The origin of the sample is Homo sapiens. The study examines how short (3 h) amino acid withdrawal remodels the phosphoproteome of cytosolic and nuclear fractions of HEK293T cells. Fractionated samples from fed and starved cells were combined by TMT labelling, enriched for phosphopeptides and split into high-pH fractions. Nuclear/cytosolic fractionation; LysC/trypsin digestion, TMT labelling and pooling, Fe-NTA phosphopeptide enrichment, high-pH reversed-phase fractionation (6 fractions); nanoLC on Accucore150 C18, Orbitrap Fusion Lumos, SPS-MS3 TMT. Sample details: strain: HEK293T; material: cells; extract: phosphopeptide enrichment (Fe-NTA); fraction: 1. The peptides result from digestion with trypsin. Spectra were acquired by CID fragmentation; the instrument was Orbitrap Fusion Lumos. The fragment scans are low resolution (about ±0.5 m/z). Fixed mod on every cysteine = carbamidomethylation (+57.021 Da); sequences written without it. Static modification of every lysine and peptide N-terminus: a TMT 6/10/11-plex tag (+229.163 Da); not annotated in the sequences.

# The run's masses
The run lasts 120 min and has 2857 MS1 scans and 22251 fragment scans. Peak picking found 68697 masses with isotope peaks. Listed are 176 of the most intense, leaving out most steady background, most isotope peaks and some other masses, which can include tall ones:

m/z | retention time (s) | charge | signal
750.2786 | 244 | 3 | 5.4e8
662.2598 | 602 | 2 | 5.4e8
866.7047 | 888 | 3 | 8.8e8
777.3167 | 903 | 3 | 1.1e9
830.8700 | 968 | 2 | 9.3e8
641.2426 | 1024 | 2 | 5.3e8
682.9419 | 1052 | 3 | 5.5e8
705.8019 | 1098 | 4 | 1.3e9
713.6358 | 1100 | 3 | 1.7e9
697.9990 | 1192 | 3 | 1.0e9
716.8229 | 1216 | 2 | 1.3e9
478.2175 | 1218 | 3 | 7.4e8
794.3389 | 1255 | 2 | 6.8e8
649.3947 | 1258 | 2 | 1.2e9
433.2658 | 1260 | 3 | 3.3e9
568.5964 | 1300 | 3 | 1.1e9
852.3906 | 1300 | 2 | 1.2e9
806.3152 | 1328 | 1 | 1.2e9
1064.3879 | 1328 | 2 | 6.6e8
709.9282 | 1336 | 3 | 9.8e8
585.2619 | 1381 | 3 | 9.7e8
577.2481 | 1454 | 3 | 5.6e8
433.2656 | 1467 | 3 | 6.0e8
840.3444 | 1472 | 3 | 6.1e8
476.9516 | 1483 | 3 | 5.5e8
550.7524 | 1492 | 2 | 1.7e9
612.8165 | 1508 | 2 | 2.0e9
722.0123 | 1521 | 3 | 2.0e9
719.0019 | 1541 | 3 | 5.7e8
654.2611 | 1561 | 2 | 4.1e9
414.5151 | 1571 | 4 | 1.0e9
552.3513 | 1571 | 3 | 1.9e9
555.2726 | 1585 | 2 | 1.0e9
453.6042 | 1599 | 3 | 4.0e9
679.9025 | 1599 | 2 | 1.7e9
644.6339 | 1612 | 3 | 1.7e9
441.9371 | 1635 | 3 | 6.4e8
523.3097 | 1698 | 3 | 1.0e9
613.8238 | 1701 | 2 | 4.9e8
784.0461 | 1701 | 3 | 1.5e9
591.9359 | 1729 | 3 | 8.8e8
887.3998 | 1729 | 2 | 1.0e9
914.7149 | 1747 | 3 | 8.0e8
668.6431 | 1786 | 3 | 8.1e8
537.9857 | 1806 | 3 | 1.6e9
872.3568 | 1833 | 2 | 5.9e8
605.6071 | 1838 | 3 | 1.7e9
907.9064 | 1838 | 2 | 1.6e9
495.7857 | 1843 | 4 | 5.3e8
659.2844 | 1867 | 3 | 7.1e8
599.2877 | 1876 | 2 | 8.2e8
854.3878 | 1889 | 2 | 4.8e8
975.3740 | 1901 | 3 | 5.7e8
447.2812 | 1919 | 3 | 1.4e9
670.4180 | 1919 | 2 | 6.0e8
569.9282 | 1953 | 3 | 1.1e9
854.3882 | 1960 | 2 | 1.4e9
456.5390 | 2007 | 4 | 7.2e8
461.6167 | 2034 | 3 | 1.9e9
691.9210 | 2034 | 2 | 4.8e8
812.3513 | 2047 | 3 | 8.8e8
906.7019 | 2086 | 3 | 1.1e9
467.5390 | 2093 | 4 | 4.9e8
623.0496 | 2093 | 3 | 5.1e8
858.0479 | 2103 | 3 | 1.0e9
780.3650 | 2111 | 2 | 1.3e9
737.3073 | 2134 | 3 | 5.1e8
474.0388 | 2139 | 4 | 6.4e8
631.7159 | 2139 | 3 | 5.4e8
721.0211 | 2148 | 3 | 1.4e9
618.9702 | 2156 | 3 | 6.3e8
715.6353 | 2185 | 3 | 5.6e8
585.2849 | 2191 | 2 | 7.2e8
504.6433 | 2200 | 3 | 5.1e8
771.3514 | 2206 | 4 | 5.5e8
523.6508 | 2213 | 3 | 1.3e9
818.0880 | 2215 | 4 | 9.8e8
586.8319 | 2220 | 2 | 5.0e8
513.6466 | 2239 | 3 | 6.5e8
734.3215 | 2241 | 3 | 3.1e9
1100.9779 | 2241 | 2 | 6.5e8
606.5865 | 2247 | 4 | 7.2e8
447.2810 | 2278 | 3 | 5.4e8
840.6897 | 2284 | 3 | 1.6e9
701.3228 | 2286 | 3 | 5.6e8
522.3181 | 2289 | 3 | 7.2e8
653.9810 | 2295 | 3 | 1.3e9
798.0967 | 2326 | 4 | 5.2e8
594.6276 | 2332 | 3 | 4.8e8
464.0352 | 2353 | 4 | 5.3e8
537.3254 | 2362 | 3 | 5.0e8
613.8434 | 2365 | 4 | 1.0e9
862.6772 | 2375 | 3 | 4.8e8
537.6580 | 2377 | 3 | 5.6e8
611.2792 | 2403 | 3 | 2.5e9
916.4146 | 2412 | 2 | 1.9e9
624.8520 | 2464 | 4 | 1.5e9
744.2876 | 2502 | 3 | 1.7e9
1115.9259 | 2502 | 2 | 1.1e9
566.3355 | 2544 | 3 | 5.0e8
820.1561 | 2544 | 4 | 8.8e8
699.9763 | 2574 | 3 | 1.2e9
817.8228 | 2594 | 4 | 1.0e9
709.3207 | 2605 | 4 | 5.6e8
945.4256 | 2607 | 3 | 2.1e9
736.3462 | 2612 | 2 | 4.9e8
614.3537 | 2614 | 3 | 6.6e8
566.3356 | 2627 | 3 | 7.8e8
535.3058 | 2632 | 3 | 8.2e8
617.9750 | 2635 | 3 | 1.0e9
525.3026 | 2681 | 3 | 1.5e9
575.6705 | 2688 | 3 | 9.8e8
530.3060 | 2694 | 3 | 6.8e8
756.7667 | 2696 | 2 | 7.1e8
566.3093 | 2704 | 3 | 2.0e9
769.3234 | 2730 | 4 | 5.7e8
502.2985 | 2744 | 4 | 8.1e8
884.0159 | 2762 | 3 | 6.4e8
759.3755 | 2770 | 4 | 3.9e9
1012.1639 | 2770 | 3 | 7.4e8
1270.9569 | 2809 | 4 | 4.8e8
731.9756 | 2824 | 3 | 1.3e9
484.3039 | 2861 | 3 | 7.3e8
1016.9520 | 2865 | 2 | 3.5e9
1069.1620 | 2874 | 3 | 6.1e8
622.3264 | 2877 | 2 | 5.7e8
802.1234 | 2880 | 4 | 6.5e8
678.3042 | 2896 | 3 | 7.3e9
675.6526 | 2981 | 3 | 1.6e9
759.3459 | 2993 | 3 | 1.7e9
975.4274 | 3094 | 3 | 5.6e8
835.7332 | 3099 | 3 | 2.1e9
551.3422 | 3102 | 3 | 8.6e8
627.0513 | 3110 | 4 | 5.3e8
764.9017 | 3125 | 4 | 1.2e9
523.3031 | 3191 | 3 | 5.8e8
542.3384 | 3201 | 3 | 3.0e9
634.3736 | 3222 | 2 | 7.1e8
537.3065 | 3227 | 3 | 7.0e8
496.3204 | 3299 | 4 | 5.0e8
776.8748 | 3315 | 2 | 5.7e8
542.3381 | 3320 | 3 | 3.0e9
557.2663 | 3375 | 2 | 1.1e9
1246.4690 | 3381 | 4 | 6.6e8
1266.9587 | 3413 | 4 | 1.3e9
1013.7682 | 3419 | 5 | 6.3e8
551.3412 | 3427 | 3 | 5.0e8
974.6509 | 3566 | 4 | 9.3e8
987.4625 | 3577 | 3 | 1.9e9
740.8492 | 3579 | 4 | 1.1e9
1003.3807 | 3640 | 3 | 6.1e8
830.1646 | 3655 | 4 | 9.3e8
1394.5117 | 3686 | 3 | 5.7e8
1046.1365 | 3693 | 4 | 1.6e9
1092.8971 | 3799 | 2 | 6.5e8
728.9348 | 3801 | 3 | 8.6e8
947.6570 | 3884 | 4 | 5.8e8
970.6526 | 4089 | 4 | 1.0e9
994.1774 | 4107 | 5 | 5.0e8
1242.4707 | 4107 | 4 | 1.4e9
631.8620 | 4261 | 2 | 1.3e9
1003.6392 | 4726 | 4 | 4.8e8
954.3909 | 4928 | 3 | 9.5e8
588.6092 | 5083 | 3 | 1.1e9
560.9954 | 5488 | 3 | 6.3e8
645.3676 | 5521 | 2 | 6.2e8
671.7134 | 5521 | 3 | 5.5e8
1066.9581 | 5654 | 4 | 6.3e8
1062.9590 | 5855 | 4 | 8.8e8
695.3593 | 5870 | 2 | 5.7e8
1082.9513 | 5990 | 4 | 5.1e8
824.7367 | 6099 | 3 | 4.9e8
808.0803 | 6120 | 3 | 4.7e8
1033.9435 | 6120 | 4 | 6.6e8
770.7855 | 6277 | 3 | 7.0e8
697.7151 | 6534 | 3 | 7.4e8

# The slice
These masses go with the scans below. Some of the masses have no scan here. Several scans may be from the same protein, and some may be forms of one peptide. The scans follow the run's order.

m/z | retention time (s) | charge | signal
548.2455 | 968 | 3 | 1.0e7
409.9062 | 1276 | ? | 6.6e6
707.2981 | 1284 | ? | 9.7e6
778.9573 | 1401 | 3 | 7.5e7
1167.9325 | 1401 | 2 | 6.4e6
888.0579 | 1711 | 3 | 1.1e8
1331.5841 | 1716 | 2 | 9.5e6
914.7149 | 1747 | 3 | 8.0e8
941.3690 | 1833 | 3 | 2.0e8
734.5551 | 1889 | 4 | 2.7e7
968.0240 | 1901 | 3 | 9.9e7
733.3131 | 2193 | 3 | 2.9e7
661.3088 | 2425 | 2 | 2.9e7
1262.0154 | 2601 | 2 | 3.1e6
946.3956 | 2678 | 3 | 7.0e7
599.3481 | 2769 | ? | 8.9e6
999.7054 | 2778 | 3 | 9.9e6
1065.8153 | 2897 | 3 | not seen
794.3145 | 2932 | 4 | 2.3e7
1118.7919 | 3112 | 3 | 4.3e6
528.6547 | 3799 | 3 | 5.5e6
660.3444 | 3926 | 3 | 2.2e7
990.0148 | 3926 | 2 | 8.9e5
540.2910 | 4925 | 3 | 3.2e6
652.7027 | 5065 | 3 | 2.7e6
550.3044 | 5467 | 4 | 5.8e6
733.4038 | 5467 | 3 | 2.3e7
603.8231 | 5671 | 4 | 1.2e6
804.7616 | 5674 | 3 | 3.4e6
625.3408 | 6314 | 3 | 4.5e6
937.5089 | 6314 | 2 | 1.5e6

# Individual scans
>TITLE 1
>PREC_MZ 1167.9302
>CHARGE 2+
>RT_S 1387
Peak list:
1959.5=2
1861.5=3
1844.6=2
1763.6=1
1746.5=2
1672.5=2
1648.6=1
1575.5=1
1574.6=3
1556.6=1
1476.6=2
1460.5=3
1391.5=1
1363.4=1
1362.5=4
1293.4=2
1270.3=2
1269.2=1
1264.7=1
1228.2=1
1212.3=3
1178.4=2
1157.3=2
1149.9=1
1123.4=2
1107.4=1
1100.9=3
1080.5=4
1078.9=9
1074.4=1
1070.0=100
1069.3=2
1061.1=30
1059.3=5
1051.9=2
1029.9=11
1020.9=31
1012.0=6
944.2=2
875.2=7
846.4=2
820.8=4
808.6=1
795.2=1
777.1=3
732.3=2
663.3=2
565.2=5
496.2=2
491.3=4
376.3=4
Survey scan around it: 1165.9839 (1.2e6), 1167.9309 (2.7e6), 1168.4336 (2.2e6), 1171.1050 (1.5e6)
ID: EHS[Phospho]PDS[Phospho]DAYNS[Phospho]GDDK (confidence 0.98)
Peaks accounted for: 875.2 = b5; 565.2 = b3-H3PO4; 1059.3 = b7-H3PO4; 1080.5 = y8-H3PO4; 1362.5 = y10-H3PO4; 491.3 = y2; 376.3 = y1; 1861.5 = b14-H3PO4; 1460.5 = y10; 777.1 = b5-H3PO4; 1959.5 = b14; 1844.6 = b13; 1178.4 = y8; 1746.5 = b13-H3PO4; 496.2 = b2; 1293.4 = b9-H3PO4; 846.4 = y6-H3PO4; 1391.5 = b9; 1363.4 = y10-H3PO4 M+1

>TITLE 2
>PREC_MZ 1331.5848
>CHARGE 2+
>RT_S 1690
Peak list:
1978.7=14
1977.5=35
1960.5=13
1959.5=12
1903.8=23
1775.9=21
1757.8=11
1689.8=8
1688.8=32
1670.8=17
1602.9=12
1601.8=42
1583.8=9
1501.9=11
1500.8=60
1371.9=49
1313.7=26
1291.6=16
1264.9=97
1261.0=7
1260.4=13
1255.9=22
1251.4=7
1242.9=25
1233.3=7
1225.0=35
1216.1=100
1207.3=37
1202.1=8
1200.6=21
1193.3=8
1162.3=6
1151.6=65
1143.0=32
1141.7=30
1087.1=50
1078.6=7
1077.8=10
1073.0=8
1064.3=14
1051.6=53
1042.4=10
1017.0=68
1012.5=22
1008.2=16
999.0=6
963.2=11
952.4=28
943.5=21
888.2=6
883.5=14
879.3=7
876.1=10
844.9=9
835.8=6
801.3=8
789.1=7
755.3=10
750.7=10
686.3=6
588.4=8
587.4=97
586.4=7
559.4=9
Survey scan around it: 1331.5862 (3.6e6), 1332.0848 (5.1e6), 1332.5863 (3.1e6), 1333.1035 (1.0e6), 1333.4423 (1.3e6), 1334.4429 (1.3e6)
ID: KPAQEETEETSSQES[Phospho]AEED (confidence 0.98)
Peaks accounted for: 1216.1 = b18-H3PO4^2; 1264.9 = b18^2; 587.4 = b1; 1017.0 = b14^2; 1151.6 = b17-H3PO4^2; 1500.8 = b9; 1051.6 = b15-H3PO4^2; 1087.1 = b16-H3PO4^2; 1371.9 = b8; 1601.8 = b10; 1977.5 = y18-H3PO4; 1688.8 = b11; 1141.7 = b6; 952.4 = b13^2; 1242.9 = b7; 1903.8 = b13; 1012.5 = b5; 1200.6 = b17^2; 1775.9 = b12; 1670.8 = b11-H2O; 1291.6 = y11; 1064.3 = y10-H3PO4; 883.5 = b4; 1602.9 = b10 M+1; 1757.8 = b12-H2O; 963.2 = y9-H3PO4; 1501.9 = b9 M+1; 876.1 = y8-H3PO4; 755.3 = b3; 559.4 = a1; 1583.8 = b10-H2O; 844.9 = b11^2; 1193.3 = y11-H3PO4; 1689.8 = b11 M+1; 588.4 = b1 M+1; 789.1 = y7-H3PO4; 1162.3 = y10

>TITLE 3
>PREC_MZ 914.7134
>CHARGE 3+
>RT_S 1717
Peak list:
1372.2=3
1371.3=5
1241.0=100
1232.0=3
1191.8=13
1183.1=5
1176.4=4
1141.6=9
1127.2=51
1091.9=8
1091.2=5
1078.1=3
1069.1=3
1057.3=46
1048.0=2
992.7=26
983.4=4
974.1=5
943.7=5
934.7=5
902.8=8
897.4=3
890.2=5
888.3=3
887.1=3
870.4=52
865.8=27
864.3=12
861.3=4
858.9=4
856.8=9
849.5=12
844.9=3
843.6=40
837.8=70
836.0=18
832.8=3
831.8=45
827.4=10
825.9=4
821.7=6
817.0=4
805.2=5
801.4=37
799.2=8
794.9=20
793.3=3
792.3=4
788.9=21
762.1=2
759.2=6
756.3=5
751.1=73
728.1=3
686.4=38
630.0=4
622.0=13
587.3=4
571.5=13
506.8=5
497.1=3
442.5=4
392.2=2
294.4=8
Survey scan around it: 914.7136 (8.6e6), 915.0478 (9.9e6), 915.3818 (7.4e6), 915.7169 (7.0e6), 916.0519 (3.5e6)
Compared with scan 2, the neutral mass is about 79.96 Da heavier. The peaks in common include that scan's b1 and b6. Shifted by that mass, divided by the ion's charge: that scan's b13^2 to 992.7, b14^2 to 1057.3, b17^2 to 1241.0, y11 to 1371.3.
ID: KPAQEETEET[Phospho]SSQES[Phospho]AEED (confidence 0.55) or KPAQEET[Phospho]EETSSQES[Phospho]AEED (confidence 0.30) or KPAQEETEET[Phospho]SS[Phospho]QESAEED (confidence 0.05)
Peaks accounted for, assuming the first: 1241.0 = b17^2; 751.1 = b9^2; 1127.2 = b16-H3PO4^2; 1057.3 = b14^2; 686.4 = b8^2; 992.7 = b13^2; 836.0 = b11-H3PO4^2; 622.0 = b7^2; 571.5 = b6^2; 1191.8 = b17-H3PO4^2; 856.8 = y14-H2O^2; 1141.6 = b6; 294.4 = b1^2; 759.2 = y6; 943.7 = b13-H3PO4^2; 1371.3 = y11; 506.8 = b5^2; 587.3 = b1; 630.0 = y5; 442.5 = b4^2; 1372.2 = y11 M+1; 887.1 = y7; 392.2 = y3

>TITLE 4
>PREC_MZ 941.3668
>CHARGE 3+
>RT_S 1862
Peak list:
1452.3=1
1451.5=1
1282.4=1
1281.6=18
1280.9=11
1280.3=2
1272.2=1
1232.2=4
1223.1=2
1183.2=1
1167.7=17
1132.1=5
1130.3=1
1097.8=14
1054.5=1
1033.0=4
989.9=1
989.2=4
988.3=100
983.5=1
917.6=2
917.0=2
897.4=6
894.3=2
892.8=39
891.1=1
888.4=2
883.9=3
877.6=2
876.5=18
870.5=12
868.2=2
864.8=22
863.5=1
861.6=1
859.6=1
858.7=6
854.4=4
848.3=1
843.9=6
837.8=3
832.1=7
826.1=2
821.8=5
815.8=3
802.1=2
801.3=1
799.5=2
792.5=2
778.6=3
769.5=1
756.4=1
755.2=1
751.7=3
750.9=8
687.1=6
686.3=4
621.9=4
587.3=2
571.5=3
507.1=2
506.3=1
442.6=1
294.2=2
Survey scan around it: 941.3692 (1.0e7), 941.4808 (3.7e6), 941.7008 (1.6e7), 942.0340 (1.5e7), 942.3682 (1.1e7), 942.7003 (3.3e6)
ID: KPAQEETEETS[Phospho]S[Phospho]QES[Phospho]AEED (confidence 0.45)
Peaks accounted for: 1280.9 = b17^2; 750.9 = b9^2; 686.3 = b8^2; 621.9 = b7^2; 571.5 = b6^2

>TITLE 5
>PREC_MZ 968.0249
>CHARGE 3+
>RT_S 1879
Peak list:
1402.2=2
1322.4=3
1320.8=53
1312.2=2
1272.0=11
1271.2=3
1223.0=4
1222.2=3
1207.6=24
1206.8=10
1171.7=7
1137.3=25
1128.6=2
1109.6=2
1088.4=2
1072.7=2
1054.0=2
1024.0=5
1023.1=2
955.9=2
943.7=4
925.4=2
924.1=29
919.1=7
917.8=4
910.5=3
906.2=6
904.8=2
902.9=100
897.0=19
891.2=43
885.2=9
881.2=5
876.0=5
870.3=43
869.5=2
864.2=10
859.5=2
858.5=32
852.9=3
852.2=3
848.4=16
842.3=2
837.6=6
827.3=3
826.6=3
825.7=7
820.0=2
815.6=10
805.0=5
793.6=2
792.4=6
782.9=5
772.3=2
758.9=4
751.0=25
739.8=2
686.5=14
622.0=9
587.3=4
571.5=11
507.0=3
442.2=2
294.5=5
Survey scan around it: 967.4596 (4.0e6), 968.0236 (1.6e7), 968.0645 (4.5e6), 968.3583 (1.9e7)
Relative to scan 2, the neutral mass is about 239.90 Da heavier. Recurring here: that scan's b1. Moved by the same mass, divided by the ion's charge: that scan's b14^2 to 1137.3, b17^2 to 1320.8, y10 to 1402.2.
ID: KPAQEETEET[Phospho]S[Phospho]S[Phospho]QES[Phospho]AEED (confidence 0.95)
Peaks accounted for: 1320.8 = b17^2; 870.3 = y7-NH3; 751.0 = b9^2; 1137.3 = b14^2; 686.5 = b8^2; 1272.0 = b17-H3PO4^2; 571.5 = b6^2; 1206.8 = b16-H3PO4^2; 622.0 = b7^2; 1171.7 = b15-H3PO4^2; 792.4 = b10-H3PO4^2; 876.0 = b11-H3PO4^2; 294.5 = b1^2; 587.3 = b1; 507.0 = b5^2; 1402.2 = y10

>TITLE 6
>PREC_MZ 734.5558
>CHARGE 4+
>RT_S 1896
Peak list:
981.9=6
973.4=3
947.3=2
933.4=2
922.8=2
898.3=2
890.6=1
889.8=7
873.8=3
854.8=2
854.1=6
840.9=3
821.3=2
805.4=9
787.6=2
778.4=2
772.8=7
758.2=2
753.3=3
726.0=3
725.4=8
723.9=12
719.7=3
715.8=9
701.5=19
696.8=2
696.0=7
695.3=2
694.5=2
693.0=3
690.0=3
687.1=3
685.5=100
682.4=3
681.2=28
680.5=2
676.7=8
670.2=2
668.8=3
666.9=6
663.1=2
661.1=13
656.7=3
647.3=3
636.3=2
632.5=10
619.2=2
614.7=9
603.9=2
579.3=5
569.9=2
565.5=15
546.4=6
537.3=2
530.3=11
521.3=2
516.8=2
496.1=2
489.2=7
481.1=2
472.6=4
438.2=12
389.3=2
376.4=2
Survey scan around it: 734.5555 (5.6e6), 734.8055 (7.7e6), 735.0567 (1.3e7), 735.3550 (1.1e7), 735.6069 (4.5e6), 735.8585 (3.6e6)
ID: EHS[Phospho]PDS[Phospho]DAYNS[Phospho]GDDKNEK (confidence 0.95)
Peaks accounted for: 565.5 = b8-H3PO4^2 or b3-H3PO4; 723.9 = y9-H3PO4^2; 438.2 = b5^2; 530.3 = b7-H3PO4^2; 632.5 = y7^2 or y12^3; 715.8 = y8^2; 614.7 = b8^2; 981.9 = y13-H3PO4^2; 666.9 = y8-H3PO4^2; 647.3 = b9-H3PO4^2; 873.8 = b13-H3PO4^2; 840.9 = y11-H3PO4^2; 753.3 = b10^2

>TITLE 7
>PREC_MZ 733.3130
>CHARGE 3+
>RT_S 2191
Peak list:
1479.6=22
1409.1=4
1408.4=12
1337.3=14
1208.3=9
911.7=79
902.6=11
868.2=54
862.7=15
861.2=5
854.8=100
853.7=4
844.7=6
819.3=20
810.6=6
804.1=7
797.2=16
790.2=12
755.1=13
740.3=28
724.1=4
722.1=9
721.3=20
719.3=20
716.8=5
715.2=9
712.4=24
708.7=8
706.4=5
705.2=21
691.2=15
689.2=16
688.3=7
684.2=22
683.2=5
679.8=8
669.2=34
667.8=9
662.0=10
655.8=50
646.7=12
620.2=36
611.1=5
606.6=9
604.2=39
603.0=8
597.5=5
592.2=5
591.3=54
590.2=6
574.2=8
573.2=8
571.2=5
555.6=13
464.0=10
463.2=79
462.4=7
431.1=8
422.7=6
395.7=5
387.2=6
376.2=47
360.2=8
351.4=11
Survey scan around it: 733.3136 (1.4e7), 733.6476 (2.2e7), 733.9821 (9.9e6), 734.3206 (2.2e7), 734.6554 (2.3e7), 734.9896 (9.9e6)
ID: GDS[Phospho]DIS[Phospho]DEEAAQQSK (confidence 0.99)
Peaks accounted for: 911.7 = b14^2; 463.2 = y2; 591.3 = y3; 868.2 = b13^2; 655.8 = b10-H3PO4^2; 376.2 = y1; 620.2 = b9-H3PO4^2; 669.2 = b9^2; 740.3 = b11^2; 684.2 = b4; 1479.6 = b11; 719.3 = y4; 819.3 = b13-H3PO4^2; 797.2 = b5; 691.2 = b11-H3PO4^2; 862.7 = b14-H3PO4^2; 1337.3 = b9; 755.1 = b12-H3PO4^2; 555.6 = b8-H3PO4^2; 790.2 = y5; 1408.4 = b10; 1208.3 = b8; 574.2 = y3-NH3; 360.2 = y4^2; 708.7 = y11-H3PO4^2; 431.1 = y6^2; 573.2 = y3-H2O; 804.1 = b12^2; 592.2 = y3 M+1; 395.7 = y5^2

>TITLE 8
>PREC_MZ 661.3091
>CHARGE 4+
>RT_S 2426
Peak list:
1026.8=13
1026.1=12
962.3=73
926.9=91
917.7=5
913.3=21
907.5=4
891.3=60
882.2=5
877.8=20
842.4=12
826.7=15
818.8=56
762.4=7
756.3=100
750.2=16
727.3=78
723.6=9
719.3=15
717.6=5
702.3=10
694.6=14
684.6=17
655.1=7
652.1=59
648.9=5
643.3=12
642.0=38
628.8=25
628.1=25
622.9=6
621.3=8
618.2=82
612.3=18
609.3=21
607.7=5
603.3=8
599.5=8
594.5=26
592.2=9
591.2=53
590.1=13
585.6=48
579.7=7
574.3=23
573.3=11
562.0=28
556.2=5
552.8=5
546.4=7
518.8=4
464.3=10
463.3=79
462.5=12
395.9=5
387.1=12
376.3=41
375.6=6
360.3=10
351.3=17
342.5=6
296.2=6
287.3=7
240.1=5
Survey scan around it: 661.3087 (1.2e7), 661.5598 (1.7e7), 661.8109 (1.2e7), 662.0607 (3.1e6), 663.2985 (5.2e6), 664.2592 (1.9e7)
Relative to scan 7, the neutral mass is about 444.29 Da heavier. Recurring here: scan 7's y1, y2, y3, y4, y4^2 and y5^2. Moved by the same mass, divided by the ion's charge: scan 7's b9^2 to 891.3 (b11^2 here), b11^2 to 962.3 (b13^2 here), b12^2 to 1026.8 (b14^2 here).
ID: SKGDS[Phospho]DIS[Phospho]DEEAAQQSK (confidence 0.85) or S[Phospho]KGDS[Phospho]DISDEEAAQQSK (confidence 0.10)
Peaks accounted for, assuming the first: 926.9 = b12^2; 618.2 = y9^2; 463.3 = y2; 962.3 = b13^2; 891.3 = b11^2; 591.2 = y3; 376.3 = y1; 574.3 = y3-NH3; 913.3 = b13-H3PO4^2; 877.8 = b12-H3PO4^2; 719.3 = y4; 826.7 = b10^2; 1026.8 = b14^2; 842.4 = b11-H3PO4^2; 573.3 = y3-H2O; 360.3 = y4^2; 464.3 = y2 M+1; 592.2 = y3 M+1; 621.3 = b7^2; 762.4 = b9^2; 296.2 = y3^2; 395.9 = y5^2; 907.5 = y14-H3PO4^2

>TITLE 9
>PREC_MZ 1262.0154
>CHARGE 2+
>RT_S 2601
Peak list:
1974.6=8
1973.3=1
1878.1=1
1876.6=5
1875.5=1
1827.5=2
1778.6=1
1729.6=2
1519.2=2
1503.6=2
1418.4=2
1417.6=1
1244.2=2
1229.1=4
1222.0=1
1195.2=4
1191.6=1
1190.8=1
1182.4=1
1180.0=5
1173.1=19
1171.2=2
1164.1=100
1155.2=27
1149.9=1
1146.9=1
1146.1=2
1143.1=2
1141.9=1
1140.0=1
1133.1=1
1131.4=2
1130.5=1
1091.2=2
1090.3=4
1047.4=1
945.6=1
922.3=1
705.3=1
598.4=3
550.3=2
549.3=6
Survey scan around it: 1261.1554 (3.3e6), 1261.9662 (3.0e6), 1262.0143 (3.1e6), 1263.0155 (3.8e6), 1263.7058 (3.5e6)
ID: ERT[Phospho]PES[Phospho]EEENVEWETNR (confidence 0.90)
Peaks accounted for: 598.4 = b3-H3PO4; 1729.6 = y14-H3PO4; 1503.6 = y12-H3PO4; 705.3 = y5

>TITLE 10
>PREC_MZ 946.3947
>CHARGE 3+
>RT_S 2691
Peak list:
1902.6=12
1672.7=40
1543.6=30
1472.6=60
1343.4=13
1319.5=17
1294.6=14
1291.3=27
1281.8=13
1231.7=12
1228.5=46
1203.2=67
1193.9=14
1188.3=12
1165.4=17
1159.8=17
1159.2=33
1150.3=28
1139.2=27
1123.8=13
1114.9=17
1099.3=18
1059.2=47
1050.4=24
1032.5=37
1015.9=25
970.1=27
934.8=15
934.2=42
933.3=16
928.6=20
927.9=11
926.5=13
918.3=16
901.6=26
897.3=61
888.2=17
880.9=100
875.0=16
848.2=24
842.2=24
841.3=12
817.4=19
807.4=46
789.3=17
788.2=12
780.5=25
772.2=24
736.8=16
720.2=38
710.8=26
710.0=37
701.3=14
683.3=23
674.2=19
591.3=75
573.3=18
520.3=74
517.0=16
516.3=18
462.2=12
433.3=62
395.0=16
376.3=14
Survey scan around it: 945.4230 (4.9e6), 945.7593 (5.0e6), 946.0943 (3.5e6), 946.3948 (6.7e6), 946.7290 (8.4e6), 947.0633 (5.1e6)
ID: LSS[Phospho]EDEEEDEAEDDQSEASGK (confidence 0.50) or LS[Phospho]SEDEEEDEAEDDQSEASGK (confidence 0.50)
Peaks accounted for, assuming the first: 591.3 = y4; 520.3 = y3; 1203.2 = b19^2; 433.3 = y2; 1472.6 = b10; 1059.2 = b16^2; 807.4 = y6; 1228.5 = b8; 934.2 = y15^2; 1672.7 = b12; 720.2 = y5; 1159.2 = b18^2; 1543.6 = b11; 1150.3 = b18-H2O^2; 1015.9 = b15^2; 772.2 = b11^2; 1050.4 = y8; 683.3 = y11^2; 573.3 = y4-H2O; 1099.3 = b7; 789.3 = y6-H2O; 1165.4 = y9; 1114.9 = b17-H2O^2; 736.8 = b10^2; 1193.9 = b19-H2O^2; 1294.6 = y10; 376.3 = y1; 1343.4 = b9; 1123.8 = b17^2; 1902.6 = b14; 1231.7 = b20^2; 788.2 = b12-H3PO4^2; 841.3 = b5

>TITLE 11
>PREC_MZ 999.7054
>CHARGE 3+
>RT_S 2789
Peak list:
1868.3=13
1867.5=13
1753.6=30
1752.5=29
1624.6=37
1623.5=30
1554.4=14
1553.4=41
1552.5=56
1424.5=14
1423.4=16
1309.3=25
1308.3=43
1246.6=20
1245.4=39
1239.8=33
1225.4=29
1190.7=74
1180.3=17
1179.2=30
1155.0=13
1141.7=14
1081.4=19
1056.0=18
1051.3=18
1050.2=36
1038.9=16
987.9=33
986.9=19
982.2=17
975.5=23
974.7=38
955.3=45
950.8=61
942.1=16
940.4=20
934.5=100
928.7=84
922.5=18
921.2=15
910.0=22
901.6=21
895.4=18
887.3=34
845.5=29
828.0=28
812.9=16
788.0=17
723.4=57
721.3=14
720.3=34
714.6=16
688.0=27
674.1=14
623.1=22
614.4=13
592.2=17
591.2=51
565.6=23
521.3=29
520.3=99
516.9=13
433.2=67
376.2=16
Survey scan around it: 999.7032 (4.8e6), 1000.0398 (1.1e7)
ID: LS[Phospho]S[Phospho]EDEEEDEAEDDQS[Phospho]EASGK (confidence 0.95)
Peaks accounted for: 934.5 = b13^2; 520.3 = y3; 1190.7 = b18-H3PO4^2; 433.2 = y2; 723.4 = y11^2; 1552.5 = b10; 591.2 = y4; 1308.3 = b8; 1553.4 = b10 M+1; 1245.4 = y9; 974.7 = y15^2; 1624.6 = b11 M+1; 1050.2 = b6; 887.3 = y6; 720.3 = y5; 1239.8 = b18^2; 1179.2 = b7; 1753.6 = b12 M+1; 1623.5 = b11; 1752.5 = b12; 521.3 = y3 M+1; 845.5 = y13^2; 828.0 = b12-H3PO4^2; 688.0 = y10^2; 1309.3 = b8 M+1; 565.6 = y8^2; 910.0 = y14^2; 1246.6 = y9 M+1; 1081.4 = b7-H3PO4; 1051.3 = b6 M+1; 1056.0 = b15^2; 788.0 = y12^2; 592.2 = y4 M+1; 1180.3 = b7 M+1; 376.2 = y1; 1038.9 = y16^2; 1423.4 = b9; 921.2 = b5; 721.3 = y5 M+1; 1424.5 = b9 M+1; 1868.3 = b13 M+1; 1867.5 = b13; 516.9 = y8-H3PO4^2; 1155.0 = b17-H3PO4^2

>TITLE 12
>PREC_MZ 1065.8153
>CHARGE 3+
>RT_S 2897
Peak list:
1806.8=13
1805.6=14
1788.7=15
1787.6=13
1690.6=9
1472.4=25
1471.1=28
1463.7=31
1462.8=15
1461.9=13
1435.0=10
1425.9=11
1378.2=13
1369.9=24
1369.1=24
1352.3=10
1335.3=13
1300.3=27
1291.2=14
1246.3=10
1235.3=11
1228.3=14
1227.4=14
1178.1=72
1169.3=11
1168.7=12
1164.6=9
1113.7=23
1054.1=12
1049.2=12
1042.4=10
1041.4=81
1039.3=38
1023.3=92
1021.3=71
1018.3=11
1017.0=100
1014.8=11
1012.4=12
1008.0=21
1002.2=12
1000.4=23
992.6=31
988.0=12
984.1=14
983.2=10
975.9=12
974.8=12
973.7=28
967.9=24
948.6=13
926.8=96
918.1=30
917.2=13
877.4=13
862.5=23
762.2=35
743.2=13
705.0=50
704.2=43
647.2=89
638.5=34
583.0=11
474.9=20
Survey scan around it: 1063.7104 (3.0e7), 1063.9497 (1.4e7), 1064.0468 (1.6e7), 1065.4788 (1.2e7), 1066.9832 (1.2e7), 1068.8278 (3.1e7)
ID: LS[Phospho]SEDEEEDEAEDDQ[Deamidated]SEASGKK (confidence 0.75) or LS[Phospho]SEDEEEDEAEDDQSEASGKK with an M+1 precursor (confidence 0.05) or LSS[Phospho]EDEEEDEAEDDQSEASGKK with an M+1 precursor (confidence 0.05)
Peaks accounted for, assuming the first: 926.8 = y13^2; 1178.1 = y17^2; 705.0 = y9^2; 918.1 = y13-H2O^2; 1300.3 = y19^2; 1472.4 = b10; 1113.7 = y16^2; 862.5 = y12^2; 474.9 = y5^2; 1788.7 = b13 M+1; 1228.3 = b8; 1291.2 = y19-H2O^2; 1378.2 = y21-H3PO4^2; 1787.6 = b13; 948.6 = y5; 877.4 = y4; 1049.2 = y15^2; 583.0 = y7^2; 1164.6 = y7

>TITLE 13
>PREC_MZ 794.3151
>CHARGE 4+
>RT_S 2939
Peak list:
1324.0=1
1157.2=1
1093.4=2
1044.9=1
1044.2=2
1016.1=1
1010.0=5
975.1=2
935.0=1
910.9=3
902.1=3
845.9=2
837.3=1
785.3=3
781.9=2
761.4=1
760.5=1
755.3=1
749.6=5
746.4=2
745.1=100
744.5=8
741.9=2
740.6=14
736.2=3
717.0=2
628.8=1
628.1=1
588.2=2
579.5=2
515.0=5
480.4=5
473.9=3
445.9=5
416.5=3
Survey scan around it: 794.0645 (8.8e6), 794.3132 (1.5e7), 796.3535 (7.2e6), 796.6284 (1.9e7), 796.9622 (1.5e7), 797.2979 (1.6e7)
ID: none found

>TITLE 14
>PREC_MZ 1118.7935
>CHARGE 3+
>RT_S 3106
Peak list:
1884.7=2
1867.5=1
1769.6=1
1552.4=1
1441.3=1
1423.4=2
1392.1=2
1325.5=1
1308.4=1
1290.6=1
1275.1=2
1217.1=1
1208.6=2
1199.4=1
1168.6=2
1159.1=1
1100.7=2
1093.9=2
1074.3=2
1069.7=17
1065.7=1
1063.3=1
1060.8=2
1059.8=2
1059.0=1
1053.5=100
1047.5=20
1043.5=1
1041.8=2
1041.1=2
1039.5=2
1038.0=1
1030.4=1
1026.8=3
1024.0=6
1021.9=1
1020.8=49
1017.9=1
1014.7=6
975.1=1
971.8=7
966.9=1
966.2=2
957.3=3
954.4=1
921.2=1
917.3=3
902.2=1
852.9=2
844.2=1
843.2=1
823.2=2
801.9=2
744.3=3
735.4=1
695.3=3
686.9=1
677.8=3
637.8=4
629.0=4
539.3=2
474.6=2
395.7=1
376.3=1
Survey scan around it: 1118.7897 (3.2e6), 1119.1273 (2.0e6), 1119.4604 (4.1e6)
ID: LS[Phospho]S[Phospho]EDEEEDEAEDDQS[Phospho]EASGKK (confidence 0.50) or LS[Phospho]S[Phospho]EDEEEDEAEDDQSEAS[Phospho]GKK (confidence 0.50)
Peaks accounted for, assuming the first: 1024.0 = y14^2; 637.8 = y8-H3PO4^2; 917.3 = y13-H3PO4^2; 695.3 = y9-H3PO4^2; 744.3 = y9^2; 1059.8 = y6-H2O; 801.9 = y10^2; 1208.6 = y17-H2O^2; 1168.6 = y17-H3PO4^2; 1060.8 = y6-H2O M+1; 1884.7 = b14-H3PO4; 1769.6 = b13-H3PO4

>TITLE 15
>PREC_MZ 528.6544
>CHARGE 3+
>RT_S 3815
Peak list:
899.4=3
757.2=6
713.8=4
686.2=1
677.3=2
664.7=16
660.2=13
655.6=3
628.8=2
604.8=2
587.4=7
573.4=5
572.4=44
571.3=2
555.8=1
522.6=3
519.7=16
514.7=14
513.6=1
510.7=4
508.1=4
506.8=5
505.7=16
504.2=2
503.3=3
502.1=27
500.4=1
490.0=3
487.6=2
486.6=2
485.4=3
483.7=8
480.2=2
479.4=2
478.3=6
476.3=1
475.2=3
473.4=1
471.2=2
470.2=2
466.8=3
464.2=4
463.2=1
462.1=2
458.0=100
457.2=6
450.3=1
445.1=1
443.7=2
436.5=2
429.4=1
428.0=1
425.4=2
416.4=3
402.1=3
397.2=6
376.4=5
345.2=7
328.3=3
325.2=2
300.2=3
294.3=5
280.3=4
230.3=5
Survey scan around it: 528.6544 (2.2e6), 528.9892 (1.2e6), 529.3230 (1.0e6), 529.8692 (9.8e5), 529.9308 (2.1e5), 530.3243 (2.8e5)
ID: KPFT[Phospho]PVK (confidence 0.99)
Peaks accounted for: 458.0 = b4-H3PO4^2; 572.4 = y3; 587.4 = b1; 376.4 = y1; 573.4 = y3 M+1; 328.3 = y4-H3PO4^2

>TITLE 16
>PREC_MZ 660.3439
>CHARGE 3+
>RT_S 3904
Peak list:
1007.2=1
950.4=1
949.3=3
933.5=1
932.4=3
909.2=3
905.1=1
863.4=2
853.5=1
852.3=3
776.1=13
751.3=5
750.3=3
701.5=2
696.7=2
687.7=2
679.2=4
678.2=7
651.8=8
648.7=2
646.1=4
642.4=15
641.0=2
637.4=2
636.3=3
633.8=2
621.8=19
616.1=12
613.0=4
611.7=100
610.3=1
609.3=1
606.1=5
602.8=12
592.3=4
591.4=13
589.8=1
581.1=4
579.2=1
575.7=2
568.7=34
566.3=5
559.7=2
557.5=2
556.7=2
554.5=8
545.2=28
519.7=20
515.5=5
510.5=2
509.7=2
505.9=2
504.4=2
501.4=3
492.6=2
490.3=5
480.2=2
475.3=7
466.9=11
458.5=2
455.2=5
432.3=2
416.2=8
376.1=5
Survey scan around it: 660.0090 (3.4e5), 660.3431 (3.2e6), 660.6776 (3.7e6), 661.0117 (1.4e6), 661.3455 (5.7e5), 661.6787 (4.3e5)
ID: LHVGNIS[Phospho]PTCTNK (confidence 0.98)
Peaks accounted for: 591.4 = y3; 466.9 = b7-H3PO4^2 or y6-NH3^2; 651.8 = y10-H3PO4^2; 475.3 = y6^2; 751.3 = y4; 490.3 = y2; 515.5 = b8-H3PO4^2; 646.1 = b10-H3PO4^2; 592.3 = y3 M+1; 636.3 = b4; 852.3 = y5; 863.4 = b6; 480.2 = b2; 853.5 = y5 M+1

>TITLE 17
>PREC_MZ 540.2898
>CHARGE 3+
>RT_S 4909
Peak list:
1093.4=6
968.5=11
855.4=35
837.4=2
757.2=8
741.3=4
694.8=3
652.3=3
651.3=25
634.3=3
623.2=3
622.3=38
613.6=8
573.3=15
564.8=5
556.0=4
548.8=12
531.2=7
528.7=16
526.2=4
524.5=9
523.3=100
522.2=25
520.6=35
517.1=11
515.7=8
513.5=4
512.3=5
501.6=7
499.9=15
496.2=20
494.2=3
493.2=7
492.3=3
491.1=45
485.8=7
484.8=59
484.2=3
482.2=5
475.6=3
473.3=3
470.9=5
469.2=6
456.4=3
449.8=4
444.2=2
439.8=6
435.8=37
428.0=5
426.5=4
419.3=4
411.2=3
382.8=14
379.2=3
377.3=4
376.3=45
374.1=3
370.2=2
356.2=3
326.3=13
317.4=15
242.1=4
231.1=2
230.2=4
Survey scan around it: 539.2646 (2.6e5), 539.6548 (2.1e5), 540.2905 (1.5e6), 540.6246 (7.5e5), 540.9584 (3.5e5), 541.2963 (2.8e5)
ID: LGS[Phospho]SSNLQFK (confidence 0.65) or LGSS[Phospho]SNLQFK (confidence 0.30)
Peaks accounted for, assuming the first: 523.3 = y2; 484.8 = b7^2; 376.3 = y1; 622.3 = b9^2; 435.8 = b7-H3PO4^2; 855.4 = b6; 651.3 = y3; 499.9 = b8-H3PO4^2; 573.3 = b9-H3PO4^2; 382.8 = y4^2; 326.3 = y3^2; 548.8 = b8^2; 968.5 = b7; 524.5 = y2 M+1; 613.6 = b9-H2O^2; 469.2 = b3-H3PO4; 439.8 = y5^2; 377.3 = y1 M+1; 741.3 = b5; 652.3 = y3 M+1; 379.2 = b6-H3PO4^2; 837.4 = b6-H2O

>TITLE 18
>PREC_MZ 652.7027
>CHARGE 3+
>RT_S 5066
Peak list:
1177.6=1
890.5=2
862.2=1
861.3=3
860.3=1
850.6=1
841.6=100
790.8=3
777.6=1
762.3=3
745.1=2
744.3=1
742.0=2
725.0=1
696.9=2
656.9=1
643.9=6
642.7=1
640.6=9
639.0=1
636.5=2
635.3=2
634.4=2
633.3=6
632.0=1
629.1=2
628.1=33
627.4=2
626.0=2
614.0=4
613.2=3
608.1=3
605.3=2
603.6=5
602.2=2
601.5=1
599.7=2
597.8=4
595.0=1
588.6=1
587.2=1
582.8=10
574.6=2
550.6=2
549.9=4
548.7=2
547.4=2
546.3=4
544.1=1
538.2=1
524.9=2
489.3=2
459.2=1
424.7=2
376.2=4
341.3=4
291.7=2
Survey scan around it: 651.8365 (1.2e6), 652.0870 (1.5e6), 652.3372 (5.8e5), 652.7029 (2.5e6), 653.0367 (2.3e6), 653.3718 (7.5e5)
ID: RLT[Phospho]VSSLQESGLK (confidence 0.90) or RLTVSS[Phospho]LQESGLK (confidence 0.05)
Peaks accounted for, assuming the first: 633.3 = y4; 376.2 = y1; 597.8 = b8^2; 546.3 = y3; 341.3 = b4-H3PO4^2; 790.8 = b12^2; 613.2 = b9-H3PO4^2; 548.7 = b8-H3PO4^2; 696.9 = b10-H2O^2; 291.7 = b3-H3PO4^2; 634.4 = y4 M+1; 547.4 = y3 M+1

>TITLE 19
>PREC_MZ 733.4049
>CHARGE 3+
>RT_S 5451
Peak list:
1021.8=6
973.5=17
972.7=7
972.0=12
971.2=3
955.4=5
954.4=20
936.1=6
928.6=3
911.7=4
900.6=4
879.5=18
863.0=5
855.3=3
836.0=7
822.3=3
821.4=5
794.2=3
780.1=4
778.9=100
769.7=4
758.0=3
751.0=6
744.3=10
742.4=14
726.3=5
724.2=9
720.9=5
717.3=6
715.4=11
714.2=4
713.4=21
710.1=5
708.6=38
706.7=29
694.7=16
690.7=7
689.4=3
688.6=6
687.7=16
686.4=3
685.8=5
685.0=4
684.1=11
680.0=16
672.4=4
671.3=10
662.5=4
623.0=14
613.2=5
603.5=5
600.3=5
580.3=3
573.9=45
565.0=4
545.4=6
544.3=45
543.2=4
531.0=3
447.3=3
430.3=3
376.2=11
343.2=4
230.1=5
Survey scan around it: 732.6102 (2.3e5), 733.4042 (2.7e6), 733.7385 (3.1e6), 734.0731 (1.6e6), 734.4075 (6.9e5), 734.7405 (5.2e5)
ID: LSGLAAPDYTRLS[Phospho]PAK (confidence 0.95) or LSGLAAPDYT[Phospho]RLSPAK (confidence 0.05)
Peaks accounted for, assuming the first: 778.9 = b13-H3PO4^2; 544.3 = y3; 573.9 = y8-H3PO4^2; 954.4 = b8; 879.5 = y15-H3PO4^2; 687.7 = b11^2; 623.0 = y8^2; 742.4 = b6; 376.2 = y1; 715.4 = y11-H3PO4^2; 671.3 = b5 or y9-H2O^2; 744.3 = b12^2; 836.0 = y14-H3PO4^2; 545.4 = y3 M+1; 600.3 = b4; 863.0 = b15-H3PO4^2; 821.4 = b7-H2O; 955.4 = b8 M+1; 343.2 = b1; 928.6 = y15^2; 447.3 = y2; 822.3 = b7-H2O M+1

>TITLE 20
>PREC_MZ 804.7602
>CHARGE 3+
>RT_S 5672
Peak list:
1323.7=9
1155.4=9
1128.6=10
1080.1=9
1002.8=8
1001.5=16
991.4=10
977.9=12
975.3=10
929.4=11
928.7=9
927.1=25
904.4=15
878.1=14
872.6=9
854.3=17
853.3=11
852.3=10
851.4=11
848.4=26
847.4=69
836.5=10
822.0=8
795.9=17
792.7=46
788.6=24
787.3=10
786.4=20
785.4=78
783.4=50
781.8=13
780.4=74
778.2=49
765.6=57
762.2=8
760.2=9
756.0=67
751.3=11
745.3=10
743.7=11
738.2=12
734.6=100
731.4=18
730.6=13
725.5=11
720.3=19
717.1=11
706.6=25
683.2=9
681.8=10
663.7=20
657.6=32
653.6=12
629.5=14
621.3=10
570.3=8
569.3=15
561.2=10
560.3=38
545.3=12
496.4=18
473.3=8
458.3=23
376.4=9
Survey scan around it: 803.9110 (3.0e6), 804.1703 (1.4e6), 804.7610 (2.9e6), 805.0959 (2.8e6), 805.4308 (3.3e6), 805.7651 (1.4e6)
ID: IDYLLPGPGPAHS[Phospho]PQPSK (confidence 0.99)
Peaks accounted for: 785.4 = y5; 847.4 = b5; 765.6 = b13-H3PO4^2; 783.4 = y13^2; 560.3 = y3; 657.6 = y10^2 or y11-H3PO4^2; 848.4 = b5 M+1; 927.1 = b15^2; 706.6 = y11^2; 458.3 = b2; 786.4 = y5 M+1; 496.4 = y7-H3PO4^2; 1001.5 = b7; 569.3 = b9-H2O^2; 878.1 = b15-H3PO4^2; 629.5 = y9^2; 545.3 = y7^2; 977.9 = y16^2; 621.3 = b3; 561.2 = y3 M+1; 991.4 = y7-H3PO4; 975.3 = b16^2; 1155.4 = b9; 376.4 = y1; 1323.7 = b11

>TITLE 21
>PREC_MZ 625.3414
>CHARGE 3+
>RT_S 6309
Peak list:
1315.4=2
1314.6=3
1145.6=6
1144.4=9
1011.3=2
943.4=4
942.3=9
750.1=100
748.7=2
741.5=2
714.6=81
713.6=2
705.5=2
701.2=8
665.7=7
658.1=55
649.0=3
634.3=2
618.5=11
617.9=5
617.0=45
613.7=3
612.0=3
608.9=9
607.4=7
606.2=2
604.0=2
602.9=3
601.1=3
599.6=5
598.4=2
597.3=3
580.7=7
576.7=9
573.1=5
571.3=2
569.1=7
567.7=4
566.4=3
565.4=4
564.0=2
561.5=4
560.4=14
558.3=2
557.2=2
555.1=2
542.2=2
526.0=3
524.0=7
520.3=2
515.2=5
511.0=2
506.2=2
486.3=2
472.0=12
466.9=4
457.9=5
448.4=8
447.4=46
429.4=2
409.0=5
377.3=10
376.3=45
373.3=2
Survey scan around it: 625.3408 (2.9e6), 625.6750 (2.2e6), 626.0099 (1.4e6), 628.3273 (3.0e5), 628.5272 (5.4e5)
ID: STFS[Phospho]PISDIGLAK (confidence 0.95)
Peaks accounted for: 750.1 = b12^2; 714.6 = b11^2; 658.1 = b10^2; 447.4 = y2; 376.3 = y1; 560.4 = y3; 472.0 = b6^2; 377.3 = y1 M+1; 608.9 = b10-H3PO4^2; 1144.4 = b8; 942.3 = b6; 701.2 = b12-H3PO4^2; 448.4 = y2 M+1; 1145.6 = b8 M+1; 943.4 = b6 M+1; 561.5 = y3 M+1; 565.4 = b3; 1314.6 = b10; 634.3 = b4-H3PO4; 429.4 = y2-H2O; 1315.4 = b10 M+1; 713.6 = y5-NH3

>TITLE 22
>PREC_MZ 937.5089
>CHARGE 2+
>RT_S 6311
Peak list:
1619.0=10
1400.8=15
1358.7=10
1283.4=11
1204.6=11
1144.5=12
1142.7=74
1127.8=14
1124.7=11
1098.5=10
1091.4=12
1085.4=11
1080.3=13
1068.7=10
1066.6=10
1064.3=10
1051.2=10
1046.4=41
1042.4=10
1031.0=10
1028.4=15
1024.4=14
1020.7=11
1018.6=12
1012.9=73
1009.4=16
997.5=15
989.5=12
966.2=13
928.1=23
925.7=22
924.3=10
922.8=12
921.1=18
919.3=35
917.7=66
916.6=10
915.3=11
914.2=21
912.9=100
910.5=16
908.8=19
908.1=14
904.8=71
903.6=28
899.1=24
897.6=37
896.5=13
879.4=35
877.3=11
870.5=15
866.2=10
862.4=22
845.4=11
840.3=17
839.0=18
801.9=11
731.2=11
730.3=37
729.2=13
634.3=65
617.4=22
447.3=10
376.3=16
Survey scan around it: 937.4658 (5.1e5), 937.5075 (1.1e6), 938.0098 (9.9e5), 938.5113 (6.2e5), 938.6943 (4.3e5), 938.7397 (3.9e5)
The same neutral mass as scan 21, at another charge and at about the same time. Recurring here: scan 21's b8, y1 and y2.
ID: STFS[Phospho]PISDIGLAK (confidence 0.50) or STFSPIS[Phospho]DIGLAK (confidence 0.40) or S[Phospho]TFSPISDIGLAK (confidence 0.05)
Peaks accounted for, assuming the first: 1142.7 = y9; 634.3 = b4-H3PO4; 1046.4 = b8-H3PO4; 730.3 = y5; 617.4 = y4; 376.3 = y1; 1400.8 = b12-H3PO4; 729.2 = y11^2; 1144.5 = b8; 731.2 = y5 M+1; 1124.7 = y9-H2O; 845.4 = y6; 1358.7 = y11-H3PO4; 447.3 = y2

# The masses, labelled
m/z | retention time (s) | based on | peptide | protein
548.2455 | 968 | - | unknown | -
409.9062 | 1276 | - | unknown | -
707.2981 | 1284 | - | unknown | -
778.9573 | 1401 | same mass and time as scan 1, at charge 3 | EHS[Phospho]PDS[Phospho]DAYNS[Phospho]GDDK | ZC3H13
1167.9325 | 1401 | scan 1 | EHS[Phospho]PDS[Phospho]DAYNS[Phospho]GDDK | ZC3H13
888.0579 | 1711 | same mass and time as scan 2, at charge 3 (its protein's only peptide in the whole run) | KPAQEETEETSSQES[Phospho]AEED | HMGA2 (rests on one peptide)
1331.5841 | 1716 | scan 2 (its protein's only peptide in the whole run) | KPAQEETEETSSQES[Phospho]AEED | HMGA2 (rests on one peptide)
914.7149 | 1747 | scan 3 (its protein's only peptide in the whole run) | KPAQEETEET[Phospho]SSQES[Phospho]AEED (site uncertain) | HMGA2 (rests on one peptide)
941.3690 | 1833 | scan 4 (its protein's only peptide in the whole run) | KPAQEETEETS[Phospho]S[Phospho]QES[Phospho]AEED (only a guess) | HMGA2, if the peptide is right (rests on one peptide)
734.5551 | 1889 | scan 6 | EHS[Phospho]PDS[Phospho]DAYNS[Phospho]GDDKNEK | ZC3H13
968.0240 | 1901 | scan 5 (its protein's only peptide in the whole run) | KPAQEETEET[Phospho]S[Phospho]S[Phospho]QES[Phospho]AEED | HMGA2 (rests on one peptide)
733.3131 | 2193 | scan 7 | GDS[Phospho]DIS[Phospho]DEEAAQQSK | ZC3H13
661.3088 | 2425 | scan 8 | SKGDS[Phospho]DIS[Phospho]DEEAAQQSK (site uncertain) | ZC3H13
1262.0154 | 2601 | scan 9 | ERT[Phospho]PES[Phospho]EEENVEWETNR | ZC3H13
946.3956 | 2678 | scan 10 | LSS[Phospho]EDEEEDEAEDDQSEASGK (site uncertain) | NGDN
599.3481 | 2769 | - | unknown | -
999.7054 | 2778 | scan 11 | LS[Phospho]S[Phospho]EDEEEDEAEDDQS[Phospho]EASGK | NGDN
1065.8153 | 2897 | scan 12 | LS[Phospho]SEDEEEDEAEDDQ[Deamidated]SEASGKK (modification uncertain) | NGDN
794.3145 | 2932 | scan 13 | unknown | -
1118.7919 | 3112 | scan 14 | LS[Phospho]S[Phospho]EDEEEDEAEDDQS[Phospho]EASGKK (site uncertain) | NGDN
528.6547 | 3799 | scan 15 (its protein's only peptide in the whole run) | KPFT[Phospho]PVK | FARSA (rests on one peptide)
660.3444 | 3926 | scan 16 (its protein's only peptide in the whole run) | LHVGNIS[Phospho]PTCTNK | RBM4 (rests on one peptide)
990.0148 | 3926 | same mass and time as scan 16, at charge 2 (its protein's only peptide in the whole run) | LHVGNIS[Phospho]PTCTNK | RBM4 (rests on one peptide)
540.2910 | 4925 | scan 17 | LGS[Phospho]SSNLQFK (site uncertain) | DLG5
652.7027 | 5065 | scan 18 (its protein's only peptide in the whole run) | RLT[Phospho]VSSLQESGLK (site uncertain) | FLNA (rests on one peptide)
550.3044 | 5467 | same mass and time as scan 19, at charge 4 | LSGLAAPDYTRLS[Phospho]PAK (site uncertain) | DOT1L
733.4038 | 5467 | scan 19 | LSGLAAPDYTRLS[Phospho]PAK (site uncertain) | DOT1L
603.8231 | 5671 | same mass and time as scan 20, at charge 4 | IDYLLPGPGPAHS[Phospho]PQPSK | DLG5
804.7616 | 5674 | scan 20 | IDYLLPGPGPAHS[Phospho]PQPSK | DLG5
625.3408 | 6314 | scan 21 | STFS[Phospho]PISDIGLAK | DOT1L
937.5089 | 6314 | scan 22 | STFS[Phospho]PISDIGLAK (site uncertain) | DOT1L

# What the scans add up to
- Scans 1, 6, 7, 8 and 9: 5 peptides of Zinc finger CCCH domain-containing protein 13 (ZC3H13, Q5T200). These scans cover residues 132-148, 843-860 and 1010-1026 of its 1668 residues.
- Scans 10, 11, 12 and 14: 2 peptides of Neuroguidin (NGDN, Q8NEJ9). These scans cover residues 141-162 of its 315 residues.
- Scans 17 and 20: 2 peptides of Disks large homolog 5 (DLG5, Q8TDM6). These scans cover residues 988-1005 and 1261-1270 of its 1919 residues.
- Scans 19, 21 and 22: 2 peptides of Histone-lysine N-methyltransferase, H3 lysine-79 specific (DOT1L, Q8TEK3). These scans cover residues 763-778 and 1243-1255 of its 1537 residues.